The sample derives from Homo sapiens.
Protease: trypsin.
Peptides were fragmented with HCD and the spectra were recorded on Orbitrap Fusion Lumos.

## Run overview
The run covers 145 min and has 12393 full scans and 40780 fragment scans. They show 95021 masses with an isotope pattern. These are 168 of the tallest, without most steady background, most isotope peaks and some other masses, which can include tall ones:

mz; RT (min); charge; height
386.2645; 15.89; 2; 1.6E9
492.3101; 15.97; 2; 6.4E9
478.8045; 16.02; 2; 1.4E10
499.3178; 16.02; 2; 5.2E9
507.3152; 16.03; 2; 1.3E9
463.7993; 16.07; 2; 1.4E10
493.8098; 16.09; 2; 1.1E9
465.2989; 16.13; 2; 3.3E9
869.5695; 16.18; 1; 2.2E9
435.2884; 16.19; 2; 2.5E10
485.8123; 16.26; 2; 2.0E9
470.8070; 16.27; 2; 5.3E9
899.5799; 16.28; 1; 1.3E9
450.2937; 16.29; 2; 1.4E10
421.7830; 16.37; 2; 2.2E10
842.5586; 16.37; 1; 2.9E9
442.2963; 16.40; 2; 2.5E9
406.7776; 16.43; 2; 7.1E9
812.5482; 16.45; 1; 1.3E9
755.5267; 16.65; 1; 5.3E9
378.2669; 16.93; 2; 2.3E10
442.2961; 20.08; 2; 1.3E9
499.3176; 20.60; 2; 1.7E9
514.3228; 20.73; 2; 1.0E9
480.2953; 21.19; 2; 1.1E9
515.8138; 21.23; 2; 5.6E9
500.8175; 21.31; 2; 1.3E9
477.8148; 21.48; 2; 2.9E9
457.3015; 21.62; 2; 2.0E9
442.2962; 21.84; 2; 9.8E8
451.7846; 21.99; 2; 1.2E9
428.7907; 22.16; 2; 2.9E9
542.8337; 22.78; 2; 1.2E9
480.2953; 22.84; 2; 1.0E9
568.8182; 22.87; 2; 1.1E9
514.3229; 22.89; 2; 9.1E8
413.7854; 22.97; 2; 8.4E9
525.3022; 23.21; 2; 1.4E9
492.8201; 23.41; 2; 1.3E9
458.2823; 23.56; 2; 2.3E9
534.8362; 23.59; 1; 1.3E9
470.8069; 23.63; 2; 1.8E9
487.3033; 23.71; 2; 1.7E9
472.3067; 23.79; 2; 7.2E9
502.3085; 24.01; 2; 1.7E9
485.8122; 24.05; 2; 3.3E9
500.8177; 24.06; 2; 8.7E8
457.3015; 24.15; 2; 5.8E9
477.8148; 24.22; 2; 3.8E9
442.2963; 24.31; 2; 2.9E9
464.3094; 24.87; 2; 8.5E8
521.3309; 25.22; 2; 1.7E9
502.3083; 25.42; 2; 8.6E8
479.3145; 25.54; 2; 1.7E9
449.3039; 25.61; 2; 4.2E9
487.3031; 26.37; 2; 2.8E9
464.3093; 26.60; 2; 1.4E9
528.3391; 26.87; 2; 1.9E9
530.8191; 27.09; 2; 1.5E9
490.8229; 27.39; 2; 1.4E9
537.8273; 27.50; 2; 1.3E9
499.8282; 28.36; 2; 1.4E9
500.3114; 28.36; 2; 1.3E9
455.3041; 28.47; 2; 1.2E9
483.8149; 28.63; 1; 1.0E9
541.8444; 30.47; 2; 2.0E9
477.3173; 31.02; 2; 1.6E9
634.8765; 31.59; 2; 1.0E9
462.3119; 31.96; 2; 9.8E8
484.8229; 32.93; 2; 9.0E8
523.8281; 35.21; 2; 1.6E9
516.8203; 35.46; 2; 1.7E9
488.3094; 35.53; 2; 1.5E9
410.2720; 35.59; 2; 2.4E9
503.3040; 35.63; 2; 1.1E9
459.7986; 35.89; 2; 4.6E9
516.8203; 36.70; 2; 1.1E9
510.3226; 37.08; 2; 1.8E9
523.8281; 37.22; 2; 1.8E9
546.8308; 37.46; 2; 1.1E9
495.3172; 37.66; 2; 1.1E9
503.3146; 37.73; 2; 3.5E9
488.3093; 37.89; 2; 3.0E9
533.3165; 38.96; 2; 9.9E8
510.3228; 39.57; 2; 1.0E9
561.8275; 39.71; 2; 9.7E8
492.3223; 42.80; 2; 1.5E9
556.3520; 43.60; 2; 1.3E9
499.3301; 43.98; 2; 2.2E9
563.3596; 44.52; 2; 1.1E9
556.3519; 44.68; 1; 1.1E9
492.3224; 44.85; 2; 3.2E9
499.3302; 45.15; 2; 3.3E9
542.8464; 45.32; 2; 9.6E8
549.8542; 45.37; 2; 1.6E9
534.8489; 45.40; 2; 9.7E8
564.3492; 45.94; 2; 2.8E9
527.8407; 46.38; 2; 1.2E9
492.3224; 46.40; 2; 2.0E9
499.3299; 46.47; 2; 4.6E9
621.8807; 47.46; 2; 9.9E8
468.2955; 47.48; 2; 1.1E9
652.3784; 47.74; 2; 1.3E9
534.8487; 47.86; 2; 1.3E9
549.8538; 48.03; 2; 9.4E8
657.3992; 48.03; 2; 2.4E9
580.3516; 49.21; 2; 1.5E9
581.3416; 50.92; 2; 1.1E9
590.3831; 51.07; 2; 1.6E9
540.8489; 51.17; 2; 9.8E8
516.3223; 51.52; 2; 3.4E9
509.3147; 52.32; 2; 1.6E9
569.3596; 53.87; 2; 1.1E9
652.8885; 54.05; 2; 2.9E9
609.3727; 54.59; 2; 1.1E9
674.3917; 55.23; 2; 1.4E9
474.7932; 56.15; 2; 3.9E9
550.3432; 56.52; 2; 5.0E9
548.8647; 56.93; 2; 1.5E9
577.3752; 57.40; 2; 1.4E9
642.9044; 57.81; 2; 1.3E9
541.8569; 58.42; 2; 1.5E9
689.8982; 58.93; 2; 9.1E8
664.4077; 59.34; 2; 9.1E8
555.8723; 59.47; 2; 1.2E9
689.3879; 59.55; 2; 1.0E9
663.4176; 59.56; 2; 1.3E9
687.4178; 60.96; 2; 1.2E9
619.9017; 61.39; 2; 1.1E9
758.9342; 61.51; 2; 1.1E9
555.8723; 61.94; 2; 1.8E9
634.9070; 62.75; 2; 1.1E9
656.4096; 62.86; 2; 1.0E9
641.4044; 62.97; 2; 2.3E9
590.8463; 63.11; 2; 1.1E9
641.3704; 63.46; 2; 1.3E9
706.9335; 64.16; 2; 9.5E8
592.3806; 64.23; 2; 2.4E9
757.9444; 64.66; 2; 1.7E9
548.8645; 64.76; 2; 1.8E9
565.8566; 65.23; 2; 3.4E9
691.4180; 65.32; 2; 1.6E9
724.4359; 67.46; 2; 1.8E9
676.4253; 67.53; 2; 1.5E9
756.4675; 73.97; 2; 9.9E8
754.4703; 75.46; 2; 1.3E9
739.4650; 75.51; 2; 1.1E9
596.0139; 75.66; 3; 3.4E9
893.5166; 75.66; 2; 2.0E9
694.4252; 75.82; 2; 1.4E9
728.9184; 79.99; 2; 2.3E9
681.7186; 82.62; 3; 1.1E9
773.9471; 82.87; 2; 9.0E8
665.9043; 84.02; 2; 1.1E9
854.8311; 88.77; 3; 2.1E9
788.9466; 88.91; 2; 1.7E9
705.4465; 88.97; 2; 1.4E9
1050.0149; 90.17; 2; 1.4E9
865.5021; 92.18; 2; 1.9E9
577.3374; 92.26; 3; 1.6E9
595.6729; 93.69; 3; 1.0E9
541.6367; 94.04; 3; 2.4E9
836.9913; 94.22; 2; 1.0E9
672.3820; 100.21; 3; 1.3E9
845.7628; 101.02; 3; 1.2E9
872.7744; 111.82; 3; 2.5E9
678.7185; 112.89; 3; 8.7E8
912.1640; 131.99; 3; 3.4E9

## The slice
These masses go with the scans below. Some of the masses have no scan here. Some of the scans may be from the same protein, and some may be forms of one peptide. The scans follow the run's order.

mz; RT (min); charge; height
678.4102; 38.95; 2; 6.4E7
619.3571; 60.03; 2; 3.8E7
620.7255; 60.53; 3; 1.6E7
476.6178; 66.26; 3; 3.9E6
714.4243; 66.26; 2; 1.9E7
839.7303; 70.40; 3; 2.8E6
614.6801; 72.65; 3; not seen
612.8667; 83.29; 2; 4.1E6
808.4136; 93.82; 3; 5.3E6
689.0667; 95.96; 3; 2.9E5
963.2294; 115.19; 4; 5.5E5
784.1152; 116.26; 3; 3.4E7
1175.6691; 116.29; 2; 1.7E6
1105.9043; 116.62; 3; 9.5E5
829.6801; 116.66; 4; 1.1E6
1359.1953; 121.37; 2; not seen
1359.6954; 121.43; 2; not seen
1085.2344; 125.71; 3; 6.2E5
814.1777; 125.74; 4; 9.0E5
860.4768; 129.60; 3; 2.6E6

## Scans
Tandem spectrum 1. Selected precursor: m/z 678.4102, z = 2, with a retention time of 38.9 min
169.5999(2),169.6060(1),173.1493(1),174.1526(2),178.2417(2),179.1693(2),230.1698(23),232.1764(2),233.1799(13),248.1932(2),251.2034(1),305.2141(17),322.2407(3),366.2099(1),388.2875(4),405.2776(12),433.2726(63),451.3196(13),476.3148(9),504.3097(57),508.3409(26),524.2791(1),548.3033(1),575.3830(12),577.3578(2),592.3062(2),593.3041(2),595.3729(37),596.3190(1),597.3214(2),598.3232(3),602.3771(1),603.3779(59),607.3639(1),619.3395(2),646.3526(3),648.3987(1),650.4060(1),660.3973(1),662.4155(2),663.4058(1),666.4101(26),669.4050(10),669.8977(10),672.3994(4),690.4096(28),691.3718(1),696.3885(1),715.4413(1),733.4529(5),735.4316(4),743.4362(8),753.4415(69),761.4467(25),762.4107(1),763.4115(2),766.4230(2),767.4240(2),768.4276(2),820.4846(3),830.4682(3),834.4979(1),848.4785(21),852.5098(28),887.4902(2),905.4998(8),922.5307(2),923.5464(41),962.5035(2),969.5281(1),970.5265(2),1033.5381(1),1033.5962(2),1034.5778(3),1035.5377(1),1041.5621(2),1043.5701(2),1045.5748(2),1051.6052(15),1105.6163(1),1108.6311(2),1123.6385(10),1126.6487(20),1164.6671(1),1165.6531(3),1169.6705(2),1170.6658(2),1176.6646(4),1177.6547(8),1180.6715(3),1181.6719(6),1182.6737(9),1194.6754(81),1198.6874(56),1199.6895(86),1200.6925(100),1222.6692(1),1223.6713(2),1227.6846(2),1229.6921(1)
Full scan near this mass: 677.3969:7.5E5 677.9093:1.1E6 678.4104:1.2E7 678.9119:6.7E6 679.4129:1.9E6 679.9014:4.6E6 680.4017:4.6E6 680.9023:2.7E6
Peptide candidates:
* [TMTpro]-QAVSASGK[TMTpro] (very strong, 99%)
Source protein: Cytochrome b-c1 complex subunit 7 (UQCRB, P14927)
Fragment ions: [(753.44, "y5"), (433.27, "b1"), (603.38, "b3"), (504.31, "b2"), (923.55, "y7"), (595.37, "y3"), (852.51, "y6"), (690.41, "b4"), (508.34, "y2"), (666.41, "y4"), (761.45, "b5"), (848.48, "b6"), (305.21, "whole tag"), (451.32, "y1"), (405.28, "a1"), (575.38, "a3"), (669.41, "parent-18^2"), (669.90, "parent-17^2"), (476.31, "a2"), (905.50, "b7"), (743.44, "b5-18"), (733.45, "a5"), (672.40, "b4-18"), (735.43, "y5-18"), (830.47, "b6-18"), (820.48, "a6"), (662.42, "a4"), (887.49, "b7-18"), (577.36, "y3-18"), (648.40, "y4-18"), (834.50, "y6-18")]

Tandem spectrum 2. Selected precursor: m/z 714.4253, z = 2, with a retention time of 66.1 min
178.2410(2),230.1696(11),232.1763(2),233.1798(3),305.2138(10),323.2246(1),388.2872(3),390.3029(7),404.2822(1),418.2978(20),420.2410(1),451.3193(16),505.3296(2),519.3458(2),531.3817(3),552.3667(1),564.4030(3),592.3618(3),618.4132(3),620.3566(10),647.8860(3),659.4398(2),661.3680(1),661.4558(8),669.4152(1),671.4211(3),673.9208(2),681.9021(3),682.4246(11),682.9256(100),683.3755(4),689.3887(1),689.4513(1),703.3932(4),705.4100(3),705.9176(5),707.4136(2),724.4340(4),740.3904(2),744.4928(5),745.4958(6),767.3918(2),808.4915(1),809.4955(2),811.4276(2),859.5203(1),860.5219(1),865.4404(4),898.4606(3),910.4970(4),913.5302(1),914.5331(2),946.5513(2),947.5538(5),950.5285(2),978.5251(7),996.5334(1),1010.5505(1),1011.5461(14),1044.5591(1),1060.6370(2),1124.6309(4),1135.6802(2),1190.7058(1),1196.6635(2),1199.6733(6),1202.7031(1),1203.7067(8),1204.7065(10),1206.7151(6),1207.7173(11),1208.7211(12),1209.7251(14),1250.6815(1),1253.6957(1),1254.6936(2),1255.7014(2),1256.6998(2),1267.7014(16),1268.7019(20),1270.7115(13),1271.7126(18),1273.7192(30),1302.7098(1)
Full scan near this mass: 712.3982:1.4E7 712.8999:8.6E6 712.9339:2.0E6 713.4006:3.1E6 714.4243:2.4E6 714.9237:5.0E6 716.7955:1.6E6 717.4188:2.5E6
Peptide candidates:
* [TMTpro]-LSDM[Oxidation]PLK[TMTpro] (very strong, 99%)
Source protein: UDP-glucose:glycoprotein glucosyltransferase 1 (UGGT1, Q9NYU2)
Fragment ions: [(418.30, "b1"), (451.32, "y1"), (682.42, "parent-64^2"), (620.36, "b3"), (305.21, "whole tag"), (661.46, "y3"), (390.30, "a1"), (744.49, "y4-64"), (705.92, "parent-17^2"), (703.39, "b4-64"), (592.36, "a3"), (564.40, "y2"), (946.55, "y6-64"), (505.33, "b2"), (767.39, "b4"), (808.49, "y4"), (1010.55, "y6"), (913.53, "b6-64"), (860.52, "y5-64+i"), (859.52, "y5-64")]

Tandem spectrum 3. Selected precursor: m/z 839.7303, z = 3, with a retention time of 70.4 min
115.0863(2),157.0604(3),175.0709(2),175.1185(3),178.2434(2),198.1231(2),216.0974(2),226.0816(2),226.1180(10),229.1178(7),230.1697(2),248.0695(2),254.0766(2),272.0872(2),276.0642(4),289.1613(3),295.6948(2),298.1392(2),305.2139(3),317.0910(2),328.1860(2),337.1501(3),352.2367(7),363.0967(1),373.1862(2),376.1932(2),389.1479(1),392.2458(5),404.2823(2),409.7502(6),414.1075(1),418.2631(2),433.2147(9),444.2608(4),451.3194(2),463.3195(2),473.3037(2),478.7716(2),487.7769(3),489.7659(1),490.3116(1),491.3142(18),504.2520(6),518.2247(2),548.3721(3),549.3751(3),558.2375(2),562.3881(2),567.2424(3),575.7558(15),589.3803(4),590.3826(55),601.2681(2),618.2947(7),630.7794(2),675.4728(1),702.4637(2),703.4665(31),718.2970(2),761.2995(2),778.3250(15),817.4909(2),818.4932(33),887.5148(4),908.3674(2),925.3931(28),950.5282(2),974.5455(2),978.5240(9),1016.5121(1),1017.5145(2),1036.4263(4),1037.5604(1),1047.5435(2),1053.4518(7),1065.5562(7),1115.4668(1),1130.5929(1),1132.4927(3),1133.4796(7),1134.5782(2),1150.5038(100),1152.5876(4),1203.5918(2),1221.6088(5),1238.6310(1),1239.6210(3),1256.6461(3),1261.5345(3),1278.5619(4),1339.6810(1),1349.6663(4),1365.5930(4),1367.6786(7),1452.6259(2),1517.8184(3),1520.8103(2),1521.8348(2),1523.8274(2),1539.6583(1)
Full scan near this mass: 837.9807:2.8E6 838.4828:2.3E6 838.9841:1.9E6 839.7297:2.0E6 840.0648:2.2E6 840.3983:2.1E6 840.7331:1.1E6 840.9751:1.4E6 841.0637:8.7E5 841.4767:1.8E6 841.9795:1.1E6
Peptide candidates:
* [TMTpro]-SVVIDC[Carbamidomethyl]SSSQPQFC[Carbamidomethyl]NAGSNR (very strong, 99%)
Source protein: Protein Njmu-R1 (C17orf75, Q9HAS0)
Fragment ions: [(1150.50, "y10"), (590.38, "b3"), (818.49, "b5"), (703.47, "b4"), (925.39, "y8"), (491.31, "b2"), (778.33, "y7"), (575.76, "y10^2"), (226.12, "int QP"), (433.21, "y4"), (978.52, "b6"), (618.29, "y6"), (1053.45, "y9"), (1367.68, "b10"), (1133.48, "y10-17"), (229.12, "int ID"), (1065.56, "b7"), (504.25, "y5"), (392.25, "b1"), (1221.61, "b9-18"), (1349.67, "b10-18"), (1036.43, "y9-17"), (1365.59, "y12"), (1152.59, "b8"), (276.06, "int DC[Carbamidomethyl]"), (1278.56, "y11"), (157.06, "int SS-18"), (1239.62, "b9"), (175.12, "y1"), (567.24, "y10-17^2"), (1132.49, "y10-18"), (289.16, "y2"), (1261.53, "y11-17"), (305.21, "whole tag"), (376.19, "y3"), (175.07, "int SS"), (630.78, "y11-18^2"), (562.39, "a3"), (1134.58, "b8-18"), (373.19, "int PQF"), (1452.63, "y13"), (216.10, "int SQ"), (950.53, "a6"), (1047.54, "b7-18"), (718.30, "y13-17^2"), (198.12, "int QP-28"), (463.32, "a2"), (601.27, "y6-17"), (473.30, "b2-18"), (328.19, "int VID"), (518.22, "y9-18^2"), (908.37, "y8-17"), (248.07, "int C[Carbamidomethyl]S"), (761.30, "y7-17"), (1339.68, "a10"), (363.10, "int DC[Carbamidomethyl]S"), (675.47, "a4"), (1037.56, "a7"), (1539.66, "y14"), (389.15, "int IDC[Carbamidomethyl]")]

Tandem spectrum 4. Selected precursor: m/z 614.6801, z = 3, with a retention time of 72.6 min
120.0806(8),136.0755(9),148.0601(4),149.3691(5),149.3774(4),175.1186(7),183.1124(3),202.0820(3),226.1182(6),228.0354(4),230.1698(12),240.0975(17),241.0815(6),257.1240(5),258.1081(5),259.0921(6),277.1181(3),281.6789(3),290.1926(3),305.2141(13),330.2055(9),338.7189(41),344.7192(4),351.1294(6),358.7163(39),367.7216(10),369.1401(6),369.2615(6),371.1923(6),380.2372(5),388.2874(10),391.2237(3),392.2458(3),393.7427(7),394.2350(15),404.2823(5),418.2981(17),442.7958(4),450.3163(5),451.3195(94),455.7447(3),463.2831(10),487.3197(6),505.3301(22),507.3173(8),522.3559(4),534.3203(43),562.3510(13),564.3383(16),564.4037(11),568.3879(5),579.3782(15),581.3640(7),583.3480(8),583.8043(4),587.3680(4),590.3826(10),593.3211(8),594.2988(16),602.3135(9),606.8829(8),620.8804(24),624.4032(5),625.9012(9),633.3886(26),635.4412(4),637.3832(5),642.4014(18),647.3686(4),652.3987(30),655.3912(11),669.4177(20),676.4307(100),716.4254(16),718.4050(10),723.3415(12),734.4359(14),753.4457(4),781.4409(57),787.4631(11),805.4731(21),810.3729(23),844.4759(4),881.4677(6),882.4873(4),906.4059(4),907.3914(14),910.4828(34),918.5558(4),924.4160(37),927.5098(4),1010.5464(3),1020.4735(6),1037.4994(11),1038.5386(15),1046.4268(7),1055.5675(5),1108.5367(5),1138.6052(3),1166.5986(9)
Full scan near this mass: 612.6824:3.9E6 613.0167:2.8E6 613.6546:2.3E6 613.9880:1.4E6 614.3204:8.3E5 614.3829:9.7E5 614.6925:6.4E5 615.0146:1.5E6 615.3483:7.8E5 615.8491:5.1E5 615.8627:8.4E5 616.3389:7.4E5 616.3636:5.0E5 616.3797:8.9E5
Peptide candidates:
* [TMTpro]-LSFEEQQPQK[TMTpro] (very strong, 99%)
Source protein: E3 ubiquitin-protein ligase TRIM56 (TRIM56, Q9BRZ2)
Fragment ions: [(676.43, "y3"), (451.32, "y1"), (781.44, "b4"), (338.72, "y3^2"), (910.48, "b5"), (652.40, "b3"), (505.33, "b2"), (418.30, "b1"), (240.10, "int EQ-18"), (579.38, "y2"), (1038.54, "b6"), (394.24, "y4-17^2"), (305.21, "whole tag"), (562.35, "y2-17"), (787.46, "y4-17"), (1166.60, "b7"), (330.21, "y3-17^2"), (120.08, "imm. F"), (226.12, "int QP"), (241.08, "int EE-18"), (487.32, "b2-18"), (259.09, "int EE"), (258.11, "int EQ"), (624.40, "a3"), (257.12, "int QQ"), (753.45, "a4"), (882.49, "a5"), (281.68, "y2-17^2"), (1010.55, "a6"), (290.19, "y2^2"), (277.12, "int FE"), (1138.61, "a7")]

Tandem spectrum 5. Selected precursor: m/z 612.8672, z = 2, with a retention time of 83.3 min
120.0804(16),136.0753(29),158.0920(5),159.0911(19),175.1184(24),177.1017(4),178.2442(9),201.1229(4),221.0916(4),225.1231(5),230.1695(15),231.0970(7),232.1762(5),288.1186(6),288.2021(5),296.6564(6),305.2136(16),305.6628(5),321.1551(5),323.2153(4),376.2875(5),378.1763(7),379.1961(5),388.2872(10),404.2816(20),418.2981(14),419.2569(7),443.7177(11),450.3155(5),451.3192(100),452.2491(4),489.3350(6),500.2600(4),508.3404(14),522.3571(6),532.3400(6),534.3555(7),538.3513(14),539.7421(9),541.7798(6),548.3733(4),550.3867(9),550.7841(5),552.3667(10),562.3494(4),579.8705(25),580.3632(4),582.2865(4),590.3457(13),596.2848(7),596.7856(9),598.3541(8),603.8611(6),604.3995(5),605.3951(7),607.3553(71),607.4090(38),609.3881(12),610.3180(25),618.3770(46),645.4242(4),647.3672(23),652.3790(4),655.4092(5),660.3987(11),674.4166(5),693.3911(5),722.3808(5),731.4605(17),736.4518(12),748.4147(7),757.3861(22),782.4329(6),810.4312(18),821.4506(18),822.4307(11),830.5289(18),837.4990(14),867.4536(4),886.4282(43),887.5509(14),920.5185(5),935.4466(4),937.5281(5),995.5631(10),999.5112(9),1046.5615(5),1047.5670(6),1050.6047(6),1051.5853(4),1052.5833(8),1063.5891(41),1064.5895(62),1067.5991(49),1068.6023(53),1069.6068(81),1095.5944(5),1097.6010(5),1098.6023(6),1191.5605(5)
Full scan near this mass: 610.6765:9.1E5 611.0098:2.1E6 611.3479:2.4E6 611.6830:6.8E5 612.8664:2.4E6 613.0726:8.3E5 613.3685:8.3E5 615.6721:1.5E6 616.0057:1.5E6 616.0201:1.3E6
Peptide candidates:
* [TMTpro]-VVDLVGYR (very strong, 99%)
Source protein: E3 ubiquitin-protein ligase TRIM56 (TRIM56, Q9BRZ2)
Fragment ions: [(607.36, "y5"), (618.38, "b3"), (136.08, "imm. Y"), (175.12, "y1"), (404.28, "b1"), (830.53, "b5"), (821.45, "y7"), (731.46, "b4"), (305.21, "whole tag"), (887.55, "b6"), (378.18, "y3-17"), (1050.60, "b7"), (603.86, "parent-18^2"), (376.29, "a1"), (158.09, "y1-17"), (722.38, "y6"), (321.16, "y2-17")]

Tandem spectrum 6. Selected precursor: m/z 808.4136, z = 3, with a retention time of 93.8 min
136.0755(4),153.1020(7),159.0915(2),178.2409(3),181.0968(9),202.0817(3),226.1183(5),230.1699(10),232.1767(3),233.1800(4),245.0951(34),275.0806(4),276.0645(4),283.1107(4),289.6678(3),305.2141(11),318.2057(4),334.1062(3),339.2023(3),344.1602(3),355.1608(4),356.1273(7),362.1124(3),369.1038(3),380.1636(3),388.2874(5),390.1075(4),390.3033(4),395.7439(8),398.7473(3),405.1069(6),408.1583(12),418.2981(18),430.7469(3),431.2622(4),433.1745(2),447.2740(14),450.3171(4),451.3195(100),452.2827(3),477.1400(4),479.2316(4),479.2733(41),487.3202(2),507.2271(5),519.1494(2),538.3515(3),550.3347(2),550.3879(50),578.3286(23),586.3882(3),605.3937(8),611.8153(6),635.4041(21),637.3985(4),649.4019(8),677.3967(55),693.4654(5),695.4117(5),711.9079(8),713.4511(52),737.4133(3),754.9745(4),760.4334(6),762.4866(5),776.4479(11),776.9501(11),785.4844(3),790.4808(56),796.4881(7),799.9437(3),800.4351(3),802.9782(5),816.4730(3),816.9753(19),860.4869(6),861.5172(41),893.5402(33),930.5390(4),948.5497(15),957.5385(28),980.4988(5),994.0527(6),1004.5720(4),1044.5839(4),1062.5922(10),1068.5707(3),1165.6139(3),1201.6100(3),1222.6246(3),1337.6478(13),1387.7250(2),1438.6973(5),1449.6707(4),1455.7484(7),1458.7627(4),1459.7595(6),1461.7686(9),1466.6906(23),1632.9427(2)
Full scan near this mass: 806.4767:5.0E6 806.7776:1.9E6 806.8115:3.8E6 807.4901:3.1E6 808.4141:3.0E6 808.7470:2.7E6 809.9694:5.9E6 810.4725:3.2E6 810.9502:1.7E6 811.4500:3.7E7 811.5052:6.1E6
Peptide candidates:
* [TMTpro]-LC[Carbamidomethyl]VLASNC[Carbamidomethyl]DEPM[Oxidation]YVK[TMTpro] (very strong, 99%)
Source protein: Small ribosomal subunit protein eS12 (RPS12, P25398)
Fragment ions: [(451.32, "y1"), (790.48, "b4"), (677.40, "b3"), (713.45, "y3"), (550.39, "y2"), (479.27, "y5^2"), (861.52, "b5"), (245.10, "int PM[Oxidation]"), (893.54, "y5-64"), (957.54, "y5"), (1466.69, "b10"), (578.33, "b2"), (418.30, "b1"), (948.55, "b6"), (447.27, "y5-64^2"), (1337.65, "b9"), (408.16, "int PM[Oxidation]Y"), (305.21, "whole tag"), (1062.59, "b7"), (649.40, "a3"), (796.49, "y4-64"), (860.49, "y4"), (405.11, "int C[Carbamidomethyl]DE"), (1438.70, "a10"), (507.23, "int PM[Oxidation]YV"), (762.49, "a4"), (276.06, "int C[Carbamidomethyl]D"), (390.30, "a1"), (390.11, "int NC[Carbamidomethyl]D"), (136.08, "imm. Y"), (930.54, "b6-18"), (1449.67, "b10-17"), (477.14, "int SNC[Carbamidomethyl]D"), (275.08, "int NC[Carbamidomethyl]"), (1044.58, "b7-18"), (1222.62, "b8"), (430.75, "y4^2"), (398.75, "y4-64^2"), (202.08, "int SN"), (1068.57, "y6-18"), (362.11, "int SNC[Carbamidomethyl]"), (1201.61, "y7"), (519.15, "int NC[Carbamidomethyl]DE"), (550.33, "a2")]

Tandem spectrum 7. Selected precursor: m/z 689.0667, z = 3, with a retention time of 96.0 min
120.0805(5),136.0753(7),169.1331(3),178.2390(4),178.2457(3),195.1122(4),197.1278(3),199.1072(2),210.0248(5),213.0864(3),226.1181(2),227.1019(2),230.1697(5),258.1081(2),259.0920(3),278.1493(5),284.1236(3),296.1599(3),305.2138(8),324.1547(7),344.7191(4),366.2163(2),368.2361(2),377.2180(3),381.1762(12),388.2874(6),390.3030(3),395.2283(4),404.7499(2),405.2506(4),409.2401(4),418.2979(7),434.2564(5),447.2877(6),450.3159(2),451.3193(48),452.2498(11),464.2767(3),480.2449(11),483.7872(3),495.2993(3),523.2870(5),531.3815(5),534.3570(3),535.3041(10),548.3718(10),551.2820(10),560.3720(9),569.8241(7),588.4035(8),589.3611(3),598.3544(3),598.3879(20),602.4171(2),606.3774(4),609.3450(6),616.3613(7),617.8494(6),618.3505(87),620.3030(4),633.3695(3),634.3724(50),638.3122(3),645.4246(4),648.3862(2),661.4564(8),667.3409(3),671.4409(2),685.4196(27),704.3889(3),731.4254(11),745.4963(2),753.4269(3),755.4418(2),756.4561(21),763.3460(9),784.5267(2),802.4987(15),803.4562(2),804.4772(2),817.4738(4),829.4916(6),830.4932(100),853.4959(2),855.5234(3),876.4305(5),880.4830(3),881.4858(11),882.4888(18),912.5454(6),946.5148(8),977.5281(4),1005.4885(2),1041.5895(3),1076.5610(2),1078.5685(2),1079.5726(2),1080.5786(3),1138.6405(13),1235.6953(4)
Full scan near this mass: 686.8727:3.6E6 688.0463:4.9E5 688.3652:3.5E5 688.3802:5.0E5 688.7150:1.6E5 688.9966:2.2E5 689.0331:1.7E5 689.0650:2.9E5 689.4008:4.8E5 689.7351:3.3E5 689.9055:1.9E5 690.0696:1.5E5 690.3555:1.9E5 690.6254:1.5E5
Peptide candidates:
* [TMTpro]-ETVPVPPEGVASFK[TMTpro] (very strong, 99%)
Source protein: E3 ubiquitin-protein ligase TRIM56 (TRIM56, Q9BRZ2)
Fragment ions: [(830.49, "b5"), (618.35, "y9^2"), (634.37, "b3"), (451.32, "y1"), (685.42, "y3"), (756.46, "y4"), (598.39, "y2"), (802.50, "a5"), (1138.64, "y8"), (381.18, "int PPEG"), (731.43, "b4"), (480.24, "int PPEGV"), (535.30, "b2"), (551.28, "int PPEGVA"), (305.21, "whole tag"), (569.82, "y8^2"), (616.36, "b3-18"), (324.15, "int PPE"), (912.55, "y6"), (609.35, "y9-18^2"), (434.26, "b1"), (120.08, "imm. F"), (1235.70, "y9"), (606.38, "a3"), (195.11, "int PP"), (197.13, "int VP"), (169.13, "int VP-28"), (1041.59, "y7"), (284.12, "int PEG"), (855.52, "y5"), (227.10, "int PE"), (199.11, "int PE-28")]

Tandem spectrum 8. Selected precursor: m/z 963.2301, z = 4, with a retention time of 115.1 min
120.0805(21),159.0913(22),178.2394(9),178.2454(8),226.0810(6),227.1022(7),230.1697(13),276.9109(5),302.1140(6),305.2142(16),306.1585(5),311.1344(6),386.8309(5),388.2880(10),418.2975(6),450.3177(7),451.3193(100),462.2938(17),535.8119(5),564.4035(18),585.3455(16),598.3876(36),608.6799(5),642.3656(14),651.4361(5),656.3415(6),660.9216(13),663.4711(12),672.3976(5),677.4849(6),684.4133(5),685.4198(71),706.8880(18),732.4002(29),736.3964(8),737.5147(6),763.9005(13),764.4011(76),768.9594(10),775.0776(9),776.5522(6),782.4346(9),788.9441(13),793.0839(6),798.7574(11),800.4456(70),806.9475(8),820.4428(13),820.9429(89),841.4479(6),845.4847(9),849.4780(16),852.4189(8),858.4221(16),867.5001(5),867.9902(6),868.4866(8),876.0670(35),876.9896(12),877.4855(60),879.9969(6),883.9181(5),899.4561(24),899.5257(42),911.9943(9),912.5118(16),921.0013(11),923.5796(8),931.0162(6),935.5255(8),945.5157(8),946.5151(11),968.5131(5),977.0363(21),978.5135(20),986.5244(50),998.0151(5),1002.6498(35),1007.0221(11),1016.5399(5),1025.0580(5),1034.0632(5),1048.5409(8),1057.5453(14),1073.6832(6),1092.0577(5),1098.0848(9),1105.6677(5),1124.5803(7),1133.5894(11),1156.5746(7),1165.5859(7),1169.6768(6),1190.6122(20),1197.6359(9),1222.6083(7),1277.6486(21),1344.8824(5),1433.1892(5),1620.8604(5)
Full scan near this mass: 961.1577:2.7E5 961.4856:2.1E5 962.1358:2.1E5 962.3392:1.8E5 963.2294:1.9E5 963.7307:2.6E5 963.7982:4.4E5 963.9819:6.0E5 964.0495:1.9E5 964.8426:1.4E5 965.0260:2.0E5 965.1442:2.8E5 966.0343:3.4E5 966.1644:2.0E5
Peptide candidates:
* [TMTpro]-K[TMTpro]ADM[Oxidation]VNEDLLSDGTSENESGFWDSFK[TMTpro] (very strong, 99%)
Source protein: UDP-glucose:glycoprotein glucosyltransferase 1 (UGGT1, Q9NYU2)
Fragment ions: [(451.32, "y1"), (820.94, "b9^2"), (764.40, "b8^2"), (685.42, "y3"), (800.45, "y4"), (877.49, "b10^2"), (986.52, "y5"), (598.39, "y2"), (159.09, "imm. W"), (1277.65, "y8"), (120.08, "imm. F"), (978.51, "b12^2"), (1190.61, "y7"), (706.89, "b7^2"), (462.29, "b3^2"), (305.21, "whole tag"), (585.35, "b5^2"), (1057.55, "b14^2"), (642.37, "b6^2"), (921.00, "b11^2"), (1133.59, "y6"), (1007.02, "b13^2"), (782.43, "y4-18"), (911.99, "b11-18^2"), (1048.54, "b14-18^2"), (923.58, "b3"), (868.49, "b10-18^2"), (1156.57, "b16-18^2"), (1165.59, "b16^2"), (1222.61, "b17^2"), (302.11, "int WD"), (737.51, "b1"), (1169.68, "b5"), (535.81, "b4^2"), (998.02, "b13-18^2"), (968.51, "y5-18"), (1092.06, "b15-18^2")]

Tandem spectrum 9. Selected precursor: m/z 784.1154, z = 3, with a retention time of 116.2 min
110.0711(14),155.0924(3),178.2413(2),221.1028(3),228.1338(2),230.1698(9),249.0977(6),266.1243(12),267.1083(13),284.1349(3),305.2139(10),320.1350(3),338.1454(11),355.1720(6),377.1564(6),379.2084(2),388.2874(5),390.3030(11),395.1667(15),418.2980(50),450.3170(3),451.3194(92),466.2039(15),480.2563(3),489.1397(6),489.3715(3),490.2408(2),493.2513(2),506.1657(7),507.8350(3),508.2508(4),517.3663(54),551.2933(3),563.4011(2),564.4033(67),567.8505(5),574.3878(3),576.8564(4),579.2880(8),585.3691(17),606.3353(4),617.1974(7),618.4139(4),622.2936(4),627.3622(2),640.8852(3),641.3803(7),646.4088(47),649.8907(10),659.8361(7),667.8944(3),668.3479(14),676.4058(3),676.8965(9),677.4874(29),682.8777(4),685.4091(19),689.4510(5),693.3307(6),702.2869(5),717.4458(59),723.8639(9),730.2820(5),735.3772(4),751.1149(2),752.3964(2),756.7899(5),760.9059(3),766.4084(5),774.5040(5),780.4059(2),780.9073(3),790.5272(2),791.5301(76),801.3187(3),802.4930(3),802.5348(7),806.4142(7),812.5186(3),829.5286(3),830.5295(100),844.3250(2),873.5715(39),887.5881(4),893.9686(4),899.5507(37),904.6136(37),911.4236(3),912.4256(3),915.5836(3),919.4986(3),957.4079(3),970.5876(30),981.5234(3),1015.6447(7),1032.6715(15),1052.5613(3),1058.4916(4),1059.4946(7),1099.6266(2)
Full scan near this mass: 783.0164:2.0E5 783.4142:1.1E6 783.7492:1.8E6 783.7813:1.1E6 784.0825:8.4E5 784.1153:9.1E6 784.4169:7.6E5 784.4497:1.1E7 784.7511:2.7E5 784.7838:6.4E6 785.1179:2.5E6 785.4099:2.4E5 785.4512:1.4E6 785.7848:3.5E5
Peptide candidates:
* [TMTpro]-LVEALC[Trioxidation]AEHQINLIK[TMTpro] (strong, 90%)
Source protein: Small ribosomal subunit protein eS12 (RPS12, P25398)
Fragment ions: [(830.53, "b5"), (451.32, "y1"), (791.53, "y4"), (564.40, "y2"), (717.45, "b4"), (517.37, "b2"), (418.30, "b1"), (646.41, "b3"), (904.61, "y5"), (677.49, "y3"), (685.41, "y9^2"), (585.37, "y7^2"), (466.20, "int AEHQ"), (1032.67, "y6"), (395.17, "int EHQ"), (110.07, "imm. H"), (267.11, "int EH"), (266.12, "int HQ"), (338.15, "int AEH"), (390.30, "a1"), (649.89, "y8^2"), (305.21, "whole tag"), (723.86, "b10^2"), (676.90, "y9-17^2"), (659.84, "b9^2"), (1015.64, "y6-17"), (641.38, "y8-17^2"), (802.53, "a5"), (489.14, "int C[Trioxidation]AEH"), (377.16, "int EHQ-18"), (249.10, "int EH-18"), (774.50, "y4-17"), (689.45, "a4"), (576.86, "y7-17^2"), (618.41, "a3"), (508.25, "int EHQI"), (887.59, "y5-17"), (893.97, "b13^2"), (640.89, "y8-18^2"), (489.37, "a2"), (780.91, "b11^2+i"), (981.52, "b6"), (1052.56, "b7"), (812.52, "b5-18"), (760.91, "y10^2"), (320.14, "int AEH-18"), (676.41, "y9-18^2"), (493.25, "int HQIN"), (752.40, "y10-17^2"), (780.41, "b11^2"), (379.21, "int HQI"), (228.13, "int IN")]

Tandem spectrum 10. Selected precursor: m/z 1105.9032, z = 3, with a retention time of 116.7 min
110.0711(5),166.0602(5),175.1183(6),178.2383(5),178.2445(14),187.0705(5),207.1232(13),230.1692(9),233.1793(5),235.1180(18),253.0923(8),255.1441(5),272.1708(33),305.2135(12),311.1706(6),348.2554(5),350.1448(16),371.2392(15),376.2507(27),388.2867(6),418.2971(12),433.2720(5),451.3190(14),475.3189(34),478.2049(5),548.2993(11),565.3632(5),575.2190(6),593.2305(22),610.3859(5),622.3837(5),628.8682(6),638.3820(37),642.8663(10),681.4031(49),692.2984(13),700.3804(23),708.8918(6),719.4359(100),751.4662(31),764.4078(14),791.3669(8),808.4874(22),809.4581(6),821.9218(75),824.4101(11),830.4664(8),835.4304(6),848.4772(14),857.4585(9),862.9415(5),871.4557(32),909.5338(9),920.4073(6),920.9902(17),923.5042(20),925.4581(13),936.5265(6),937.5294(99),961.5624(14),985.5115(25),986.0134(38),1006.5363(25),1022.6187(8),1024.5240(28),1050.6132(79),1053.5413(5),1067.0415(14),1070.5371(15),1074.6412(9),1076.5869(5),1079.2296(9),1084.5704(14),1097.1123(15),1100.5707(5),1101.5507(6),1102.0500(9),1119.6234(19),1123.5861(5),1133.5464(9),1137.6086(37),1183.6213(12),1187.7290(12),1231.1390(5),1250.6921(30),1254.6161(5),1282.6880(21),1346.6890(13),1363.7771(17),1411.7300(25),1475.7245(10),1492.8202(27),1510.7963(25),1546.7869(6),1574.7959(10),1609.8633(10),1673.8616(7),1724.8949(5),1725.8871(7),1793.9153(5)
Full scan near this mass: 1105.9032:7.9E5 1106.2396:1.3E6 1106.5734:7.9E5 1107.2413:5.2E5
Peptide candidates:
* [TMTpro]-AVYLGELPHDQDVVEYIM[Oxidation]NQPNVVPR (very strong, 99%)
Source protein: UDP-glucose:glycoprotein glucosyltransferase 1 (UGGT1, Q9NYU2)
Fragment ions: [(937.53, "b6"), (1050.61, "b7"), (821.92, "b12^2"), (681.40, "y6"), (986.01, "b15^2+i"), (638.38, "b3"), (475.32, "b2"), (272.17, "y2"), (871.46, "b13^2"), (751.47, "b4"), (376.25, "b1"), (1411.73, "y12-64"), (985.51, "b15^2"), (1006.54, "y9-64"), (1510.80, "b11-17"), (700.38, "b10^2"), (593.23, "int PHDQD"), (808.49, "b5"), (1282.69, "y11-64"), (923.50, "y8"), (1119.62, "y10-64"), (235.12, "int PH"), (920.99, "b14^2"), (350.14, "int PHD"), (1070.54, "y9"), (371.24, "y3"), (764.41, "b11^2"), (1067.04, "b16^2"), (1084.57, "parent-64^3"), (1346.69, "y11"), (692.30, "int PHDQDV"), (207.12, "int PH-28"), (1183.62, "y10"), (305.21, "whole tag"), (642.87, "b9^2"), (1475.72, "y12"), (1574.80, "y13"), (1609.86, "y14-64"), (909.53, "a6"), (1102.05, "y19-64^2+i"), (1133.55, "y19^2"), (1022.62, "a7"), (253.09, "int HD"), (1725.89, "y15-64+i"), (1673.86, "y14"), (809.46, "y7"), (175.12, "y1"), (311.17, "int PNV"), (1101.55, "y19-64^2"), (348.26, "a1"), (255.14, "y2-17"), (478.20, "int PHDQ"), (1724.89, "y15-64"), (1123.59, "b17^2"), (1254.62, "y21^2"), (110.07, "imm. H"), (187.07, "int GE"), (610.39, "a3"), (862.94, "b13-17^2")]

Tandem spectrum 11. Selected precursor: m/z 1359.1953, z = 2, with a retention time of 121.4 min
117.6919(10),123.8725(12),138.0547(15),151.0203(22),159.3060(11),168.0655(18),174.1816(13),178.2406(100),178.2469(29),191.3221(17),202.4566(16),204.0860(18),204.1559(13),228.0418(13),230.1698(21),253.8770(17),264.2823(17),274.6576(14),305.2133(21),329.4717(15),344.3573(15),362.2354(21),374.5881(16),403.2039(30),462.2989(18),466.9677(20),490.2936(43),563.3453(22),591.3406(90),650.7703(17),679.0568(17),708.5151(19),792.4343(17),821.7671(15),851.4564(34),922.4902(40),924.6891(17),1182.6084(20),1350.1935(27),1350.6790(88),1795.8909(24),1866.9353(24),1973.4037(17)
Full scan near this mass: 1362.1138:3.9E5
Peptide candidates:
* [TMTpro]-GQTPYAGIENAEIYNYLIGGNR (strong, 90%)
Source protein: Tyrosine-protein kinase receptor TYRO3 (TYRO3, Q06418)
Fragment ions: [(591.34, "b3"), (1350.68, "parent-17^2"), (490.29, "b2"), (922.49, "b6"), (851.46, "b5"), (403.20, "y4"), (1350.19, "parent-18^2"), (1866.94, "y17"), (1795.89, "y16"), (563.35, "a3"), (362.24, "b1"), (305.21, "whole tag"), (462.30, "a2"), (792.43, "y7")]

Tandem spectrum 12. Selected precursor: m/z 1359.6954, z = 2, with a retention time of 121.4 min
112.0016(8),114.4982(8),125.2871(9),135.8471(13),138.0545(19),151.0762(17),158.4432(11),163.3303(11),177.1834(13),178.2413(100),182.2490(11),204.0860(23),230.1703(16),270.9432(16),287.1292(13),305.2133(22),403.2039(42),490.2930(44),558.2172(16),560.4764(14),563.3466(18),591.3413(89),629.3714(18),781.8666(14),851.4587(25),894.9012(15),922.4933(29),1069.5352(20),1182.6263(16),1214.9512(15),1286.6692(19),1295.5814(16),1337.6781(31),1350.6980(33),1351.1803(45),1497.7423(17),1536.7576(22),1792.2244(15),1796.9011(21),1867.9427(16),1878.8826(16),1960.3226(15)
Compared with scan 11, this peptide measures about 1.00 Da heavier. The peaks in common include that scan's b2, b3, b5, b6 and y4. Shifted by that mass: that scan's y16 to 1796.90.
Peptide candidates:
* [TMTpro]-GQTPYAGIEN[Deamidated]AEIYNYLIGGNR (weak, 55%)
* [TMTpro]-GQTPYAGIENAEIYNYLIGGNR via the M+1 peak (very weak, 35%)
Source protein: Tyrosine-protein kinase receptor TYRO3 (TYRO3, Q06418)
Fragment ions, taking the likeliest candidate: [(591.34, "b3"), (1351.18, "parent-17^2"), (490.29, "b2"), (403.20, "y4"), (1350.70, "parent-18^2"), (922.49, "b6"), (851.46, "b5"), (1536.76, "b12"), (305.21, "whole tag"), (1796.90, "y16"), (1069.54, "y9"), (563.35, "a3"), (629.37, "y6"), (1497.74, "y13"), (1182.63, "y10")]

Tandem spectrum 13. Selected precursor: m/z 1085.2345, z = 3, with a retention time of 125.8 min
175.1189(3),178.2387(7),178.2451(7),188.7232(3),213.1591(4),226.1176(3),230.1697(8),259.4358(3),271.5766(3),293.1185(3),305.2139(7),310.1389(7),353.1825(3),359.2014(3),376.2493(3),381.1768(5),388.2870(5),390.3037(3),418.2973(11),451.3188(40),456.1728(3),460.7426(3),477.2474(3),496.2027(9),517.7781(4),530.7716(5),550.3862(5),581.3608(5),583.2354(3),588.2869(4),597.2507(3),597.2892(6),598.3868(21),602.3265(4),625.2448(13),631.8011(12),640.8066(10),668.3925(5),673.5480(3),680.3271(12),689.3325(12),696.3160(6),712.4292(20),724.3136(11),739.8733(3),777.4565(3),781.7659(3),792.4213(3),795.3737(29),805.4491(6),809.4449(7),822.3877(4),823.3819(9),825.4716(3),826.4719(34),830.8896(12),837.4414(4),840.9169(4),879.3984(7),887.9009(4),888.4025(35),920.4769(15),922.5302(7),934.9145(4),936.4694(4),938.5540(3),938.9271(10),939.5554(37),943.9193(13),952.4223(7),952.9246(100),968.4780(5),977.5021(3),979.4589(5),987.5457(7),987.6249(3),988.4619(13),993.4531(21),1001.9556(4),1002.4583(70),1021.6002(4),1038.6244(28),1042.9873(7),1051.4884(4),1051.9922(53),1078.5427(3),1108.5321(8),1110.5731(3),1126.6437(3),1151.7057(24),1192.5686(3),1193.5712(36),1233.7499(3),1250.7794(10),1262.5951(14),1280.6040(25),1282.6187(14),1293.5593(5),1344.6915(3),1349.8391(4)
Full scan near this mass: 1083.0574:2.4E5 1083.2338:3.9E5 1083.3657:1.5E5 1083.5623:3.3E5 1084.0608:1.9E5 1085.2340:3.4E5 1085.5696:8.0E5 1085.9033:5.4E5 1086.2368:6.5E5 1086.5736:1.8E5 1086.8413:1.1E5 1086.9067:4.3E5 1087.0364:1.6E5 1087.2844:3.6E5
Peptide candidates:
* [TMTpro]-IYSHDGTDSPPDADEVVIVLNNFK[TMTpro] (very strong, 99%)
Source protein: UDP-glucose:glycoprotein glucosyltransferase 1 (UGGT1, Q9NYU2)
Fragment ions: [(952.92, "b15^2"), (1002.46, "b16^2"), (1051.99, "b17^2"), (451.32, "y1"), (939.56, "y5"), (1193.57, "b8"), (888.40, "b14^2"), (826.47, "y4"), (795.37, "b12^2"), (1038.62, "y6"), (1280.60, "b9"), (1151.71, "y7"), (993.45, "b16-18^2"), (598.39, "y2"), (712.43, "y3"), (920.48, "b5"), (1262.60, "b9-18"), (943.92, "b15-18^2"), (625.24, "int PPDADE"), (631.80, "b9-18^2"), (689.33, "b10^2"), (680.33, "b10-18^2"), (830.89, "b13^2"), (418.30, "b1"), (640.81, "b9^2"), (1250.78, "y8"), (496.20, "int PPDAD"), (1108.53, "b18^2"), (1042.99, "b17-18^2"), (310.14, "int PPD"), (305.21, "whole tag"), (809.44, "y4-17"), (879.40, "b14-18^2"), (987.55, "y15^2"), (922.53, "y5-17"), (805.45, "b4"), (597.29, "b8^2"), (381.18, "int PPDA"), (668.39, "b3"), (530.77, "b7-18^2"), (581.36, "b2"), (213.16, "int VI"), (1021.60, "y6-17"), (1349.84, "y9"), (588.29, "b8-18^2"), (977.50, "b6"), (1078.54, "b7"), (1233.75, "y8-17"), (460.74, "b5^2"), (777.46, "a4"), (390.30, "a1")]

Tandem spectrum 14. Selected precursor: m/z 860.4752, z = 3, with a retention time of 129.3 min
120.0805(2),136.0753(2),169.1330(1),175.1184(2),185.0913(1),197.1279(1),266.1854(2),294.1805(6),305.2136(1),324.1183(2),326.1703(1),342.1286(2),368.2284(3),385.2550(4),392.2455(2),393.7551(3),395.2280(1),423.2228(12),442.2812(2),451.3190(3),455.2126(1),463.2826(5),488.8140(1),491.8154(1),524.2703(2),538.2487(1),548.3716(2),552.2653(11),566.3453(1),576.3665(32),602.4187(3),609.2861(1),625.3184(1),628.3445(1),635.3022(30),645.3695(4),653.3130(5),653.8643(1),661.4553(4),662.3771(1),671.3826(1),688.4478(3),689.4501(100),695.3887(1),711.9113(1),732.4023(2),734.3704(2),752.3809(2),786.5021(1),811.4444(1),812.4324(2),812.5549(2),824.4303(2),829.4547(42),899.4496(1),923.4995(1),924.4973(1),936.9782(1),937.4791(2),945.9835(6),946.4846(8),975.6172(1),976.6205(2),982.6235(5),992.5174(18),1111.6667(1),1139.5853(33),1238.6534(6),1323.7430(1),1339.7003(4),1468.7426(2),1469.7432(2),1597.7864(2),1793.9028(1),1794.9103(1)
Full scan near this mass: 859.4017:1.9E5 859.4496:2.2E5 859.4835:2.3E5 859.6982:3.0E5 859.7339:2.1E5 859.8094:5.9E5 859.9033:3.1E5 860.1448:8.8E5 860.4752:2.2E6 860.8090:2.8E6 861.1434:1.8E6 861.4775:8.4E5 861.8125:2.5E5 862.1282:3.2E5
Peptide candidates:
* [TMTpro]-SALIPPVEETVFYPSPYPIR (very strong, 99%)
Source protein: Presenilin-associated rhomboid-like protein, mitochondrial (PARL, Q9H300)
Fragment ions: [(689.45, "b4"), (829.45, "y7"), (1139.59, "y9"), (576.37, "b3"), (992.52, "y8"), (423.22, "int PPVE"), (552.27, "int PPVEE"), (946.48, "y16^2+i"), (945.98, "y16^2"), (294.18, "int PPV"), (1238.65, "y10"), (653.31, "int PPVEET"), (463.28, "b2"), (982.62, "b7"), (661.46, "a4"), (645.37, "y5"), (385.26, "y3"), (1339.70, "y11"), (368.23, "y3-17"), (136.08, "imm. Y"), (175.12, "y1"), (392.25, "b1"), (548.37, "a3"), (1597.79, "y13"), (1469.74, "y12+i"), (732.40, "y6"), (937.48, "y16-18^2+i"), (120.08, "imm. F"), (1468.74, "y12"), (812.43, "y7-17"), (1794.91, "y15+i"), (1111.67, "b8"), (811.44, "y7-18"), (936.98, "y16-18^2"), (786.50, "b5"), (628.34, "y5-17"), (197.13, "int PV"), (1323.74, "b10-18"), (169.13, "int PV-28"), (1793.90, "y15"), (326.17, "int PVE"), (185.09, "int PS"), (455.21, "int PVEE"), (305.21, "whole tag")]

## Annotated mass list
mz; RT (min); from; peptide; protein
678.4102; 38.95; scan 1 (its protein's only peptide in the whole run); [TMTpro]-QAVSASGK[TMTpro]; UQCRB (rests on one peptide)
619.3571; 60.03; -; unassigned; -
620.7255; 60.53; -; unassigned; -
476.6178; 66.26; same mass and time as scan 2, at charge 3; [TMTpro]-LSDM[Oxidation]PLK[TMTpro]; UGGT1
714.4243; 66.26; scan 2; [TMTpro]-LSDM[Oxidation]PLK[TMTpro]; UGGT1
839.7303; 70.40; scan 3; [TMTpro]-SVVIDC[Carbamidomethyl]SSSQPQFC[Carbamidomethyl]NAGSNR; C17orf75
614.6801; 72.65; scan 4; [TMTpro]-LSFEEQQPQK[TMTpro]; TRIM56
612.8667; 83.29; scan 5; [TMTpro]-VVDLVGYR; TRIM56
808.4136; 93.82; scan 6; [TMTpro]-LC[Carbamidomethyl]VLASNC[Carbamidomethyl]DEPM[Oxidation]YVK[TMTpro]; RPS12
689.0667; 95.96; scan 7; [TMTpro]-ETVPVPPEGVASFK[TMTpro]; TRIM56
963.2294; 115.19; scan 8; [TMTpro]-K[TMTpro]ADM[Oxidation]VNEDLLSDGTSENESGFWDSFK[TMTpro]; UGGT1
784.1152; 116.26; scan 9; [TMTpro]-LVEALC[Trioxidation]AEHQINLIK[TMTpro]; RPS12
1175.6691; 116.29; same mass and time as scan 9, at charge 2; [TMTpro]-LVEALC[Trioxidation]AEHQINLIK[TMTpro]; RPS12
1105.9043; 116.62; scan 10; [TMTpro]-AVYLGELPHDQDVVEYIM[Oxidation]NQPNVVPR; UGGT1
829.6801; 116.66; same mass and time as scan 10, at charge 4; [TMTpro]-AVYLGELPHDQDVVEYIM[Oxidation]NQPNVVPR; UGGT1
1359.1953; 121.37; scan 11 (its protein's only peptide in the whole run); [TMTpro]-GQTPYAGIENAEIYNYLIGGNR; TYRO3 (rests on one peptide)
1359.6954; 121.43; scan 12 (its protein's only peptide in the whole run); [TMTpro]-GQTPYAGIEN[Deamidated]AEIYNYLIGGNR (uncertain); TYRO3 (rests on one peptide)
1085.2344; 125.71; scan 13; [TMTpro]-IYSHDGTDSPPDADEVVIVLNNFK[TMTpro]; UGGT1
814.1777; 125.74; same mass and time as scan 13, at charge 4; [TMTpro]-IYSHDGTDSPPDADEVVIVLNNFK[TMTpro]; UGGT1
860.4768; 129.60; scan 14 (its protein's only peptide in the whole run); [TMTpro]-SALIPPVEETVFYPSPYPIR; PARL (rests on one peptide)

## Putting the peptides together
- Scans 2, 8, 10 and 13: 4 peptides of UDP-glucose:glycoprotein glucosyltransferase 1 (UGGT1, Q9NYU2). These scans cover residues 669-694, 1028-1034, 1178-1201 and 1212-1237 of its 1555 residues.
- Scans 4, 5 and 7: 3 peptides of E3 ubiquitin-protein ligase TRIM56 (TRIM56, Q9BRZ2). These scans cover residues 61-74, 146-153 and 368-377 of its 755 residues.
- Scans 6 and 9: 2 peptides of Small ribosomal subunit protein eS12 (RPS12, P25398). These scans cover residues 49-78 of its 132 residues.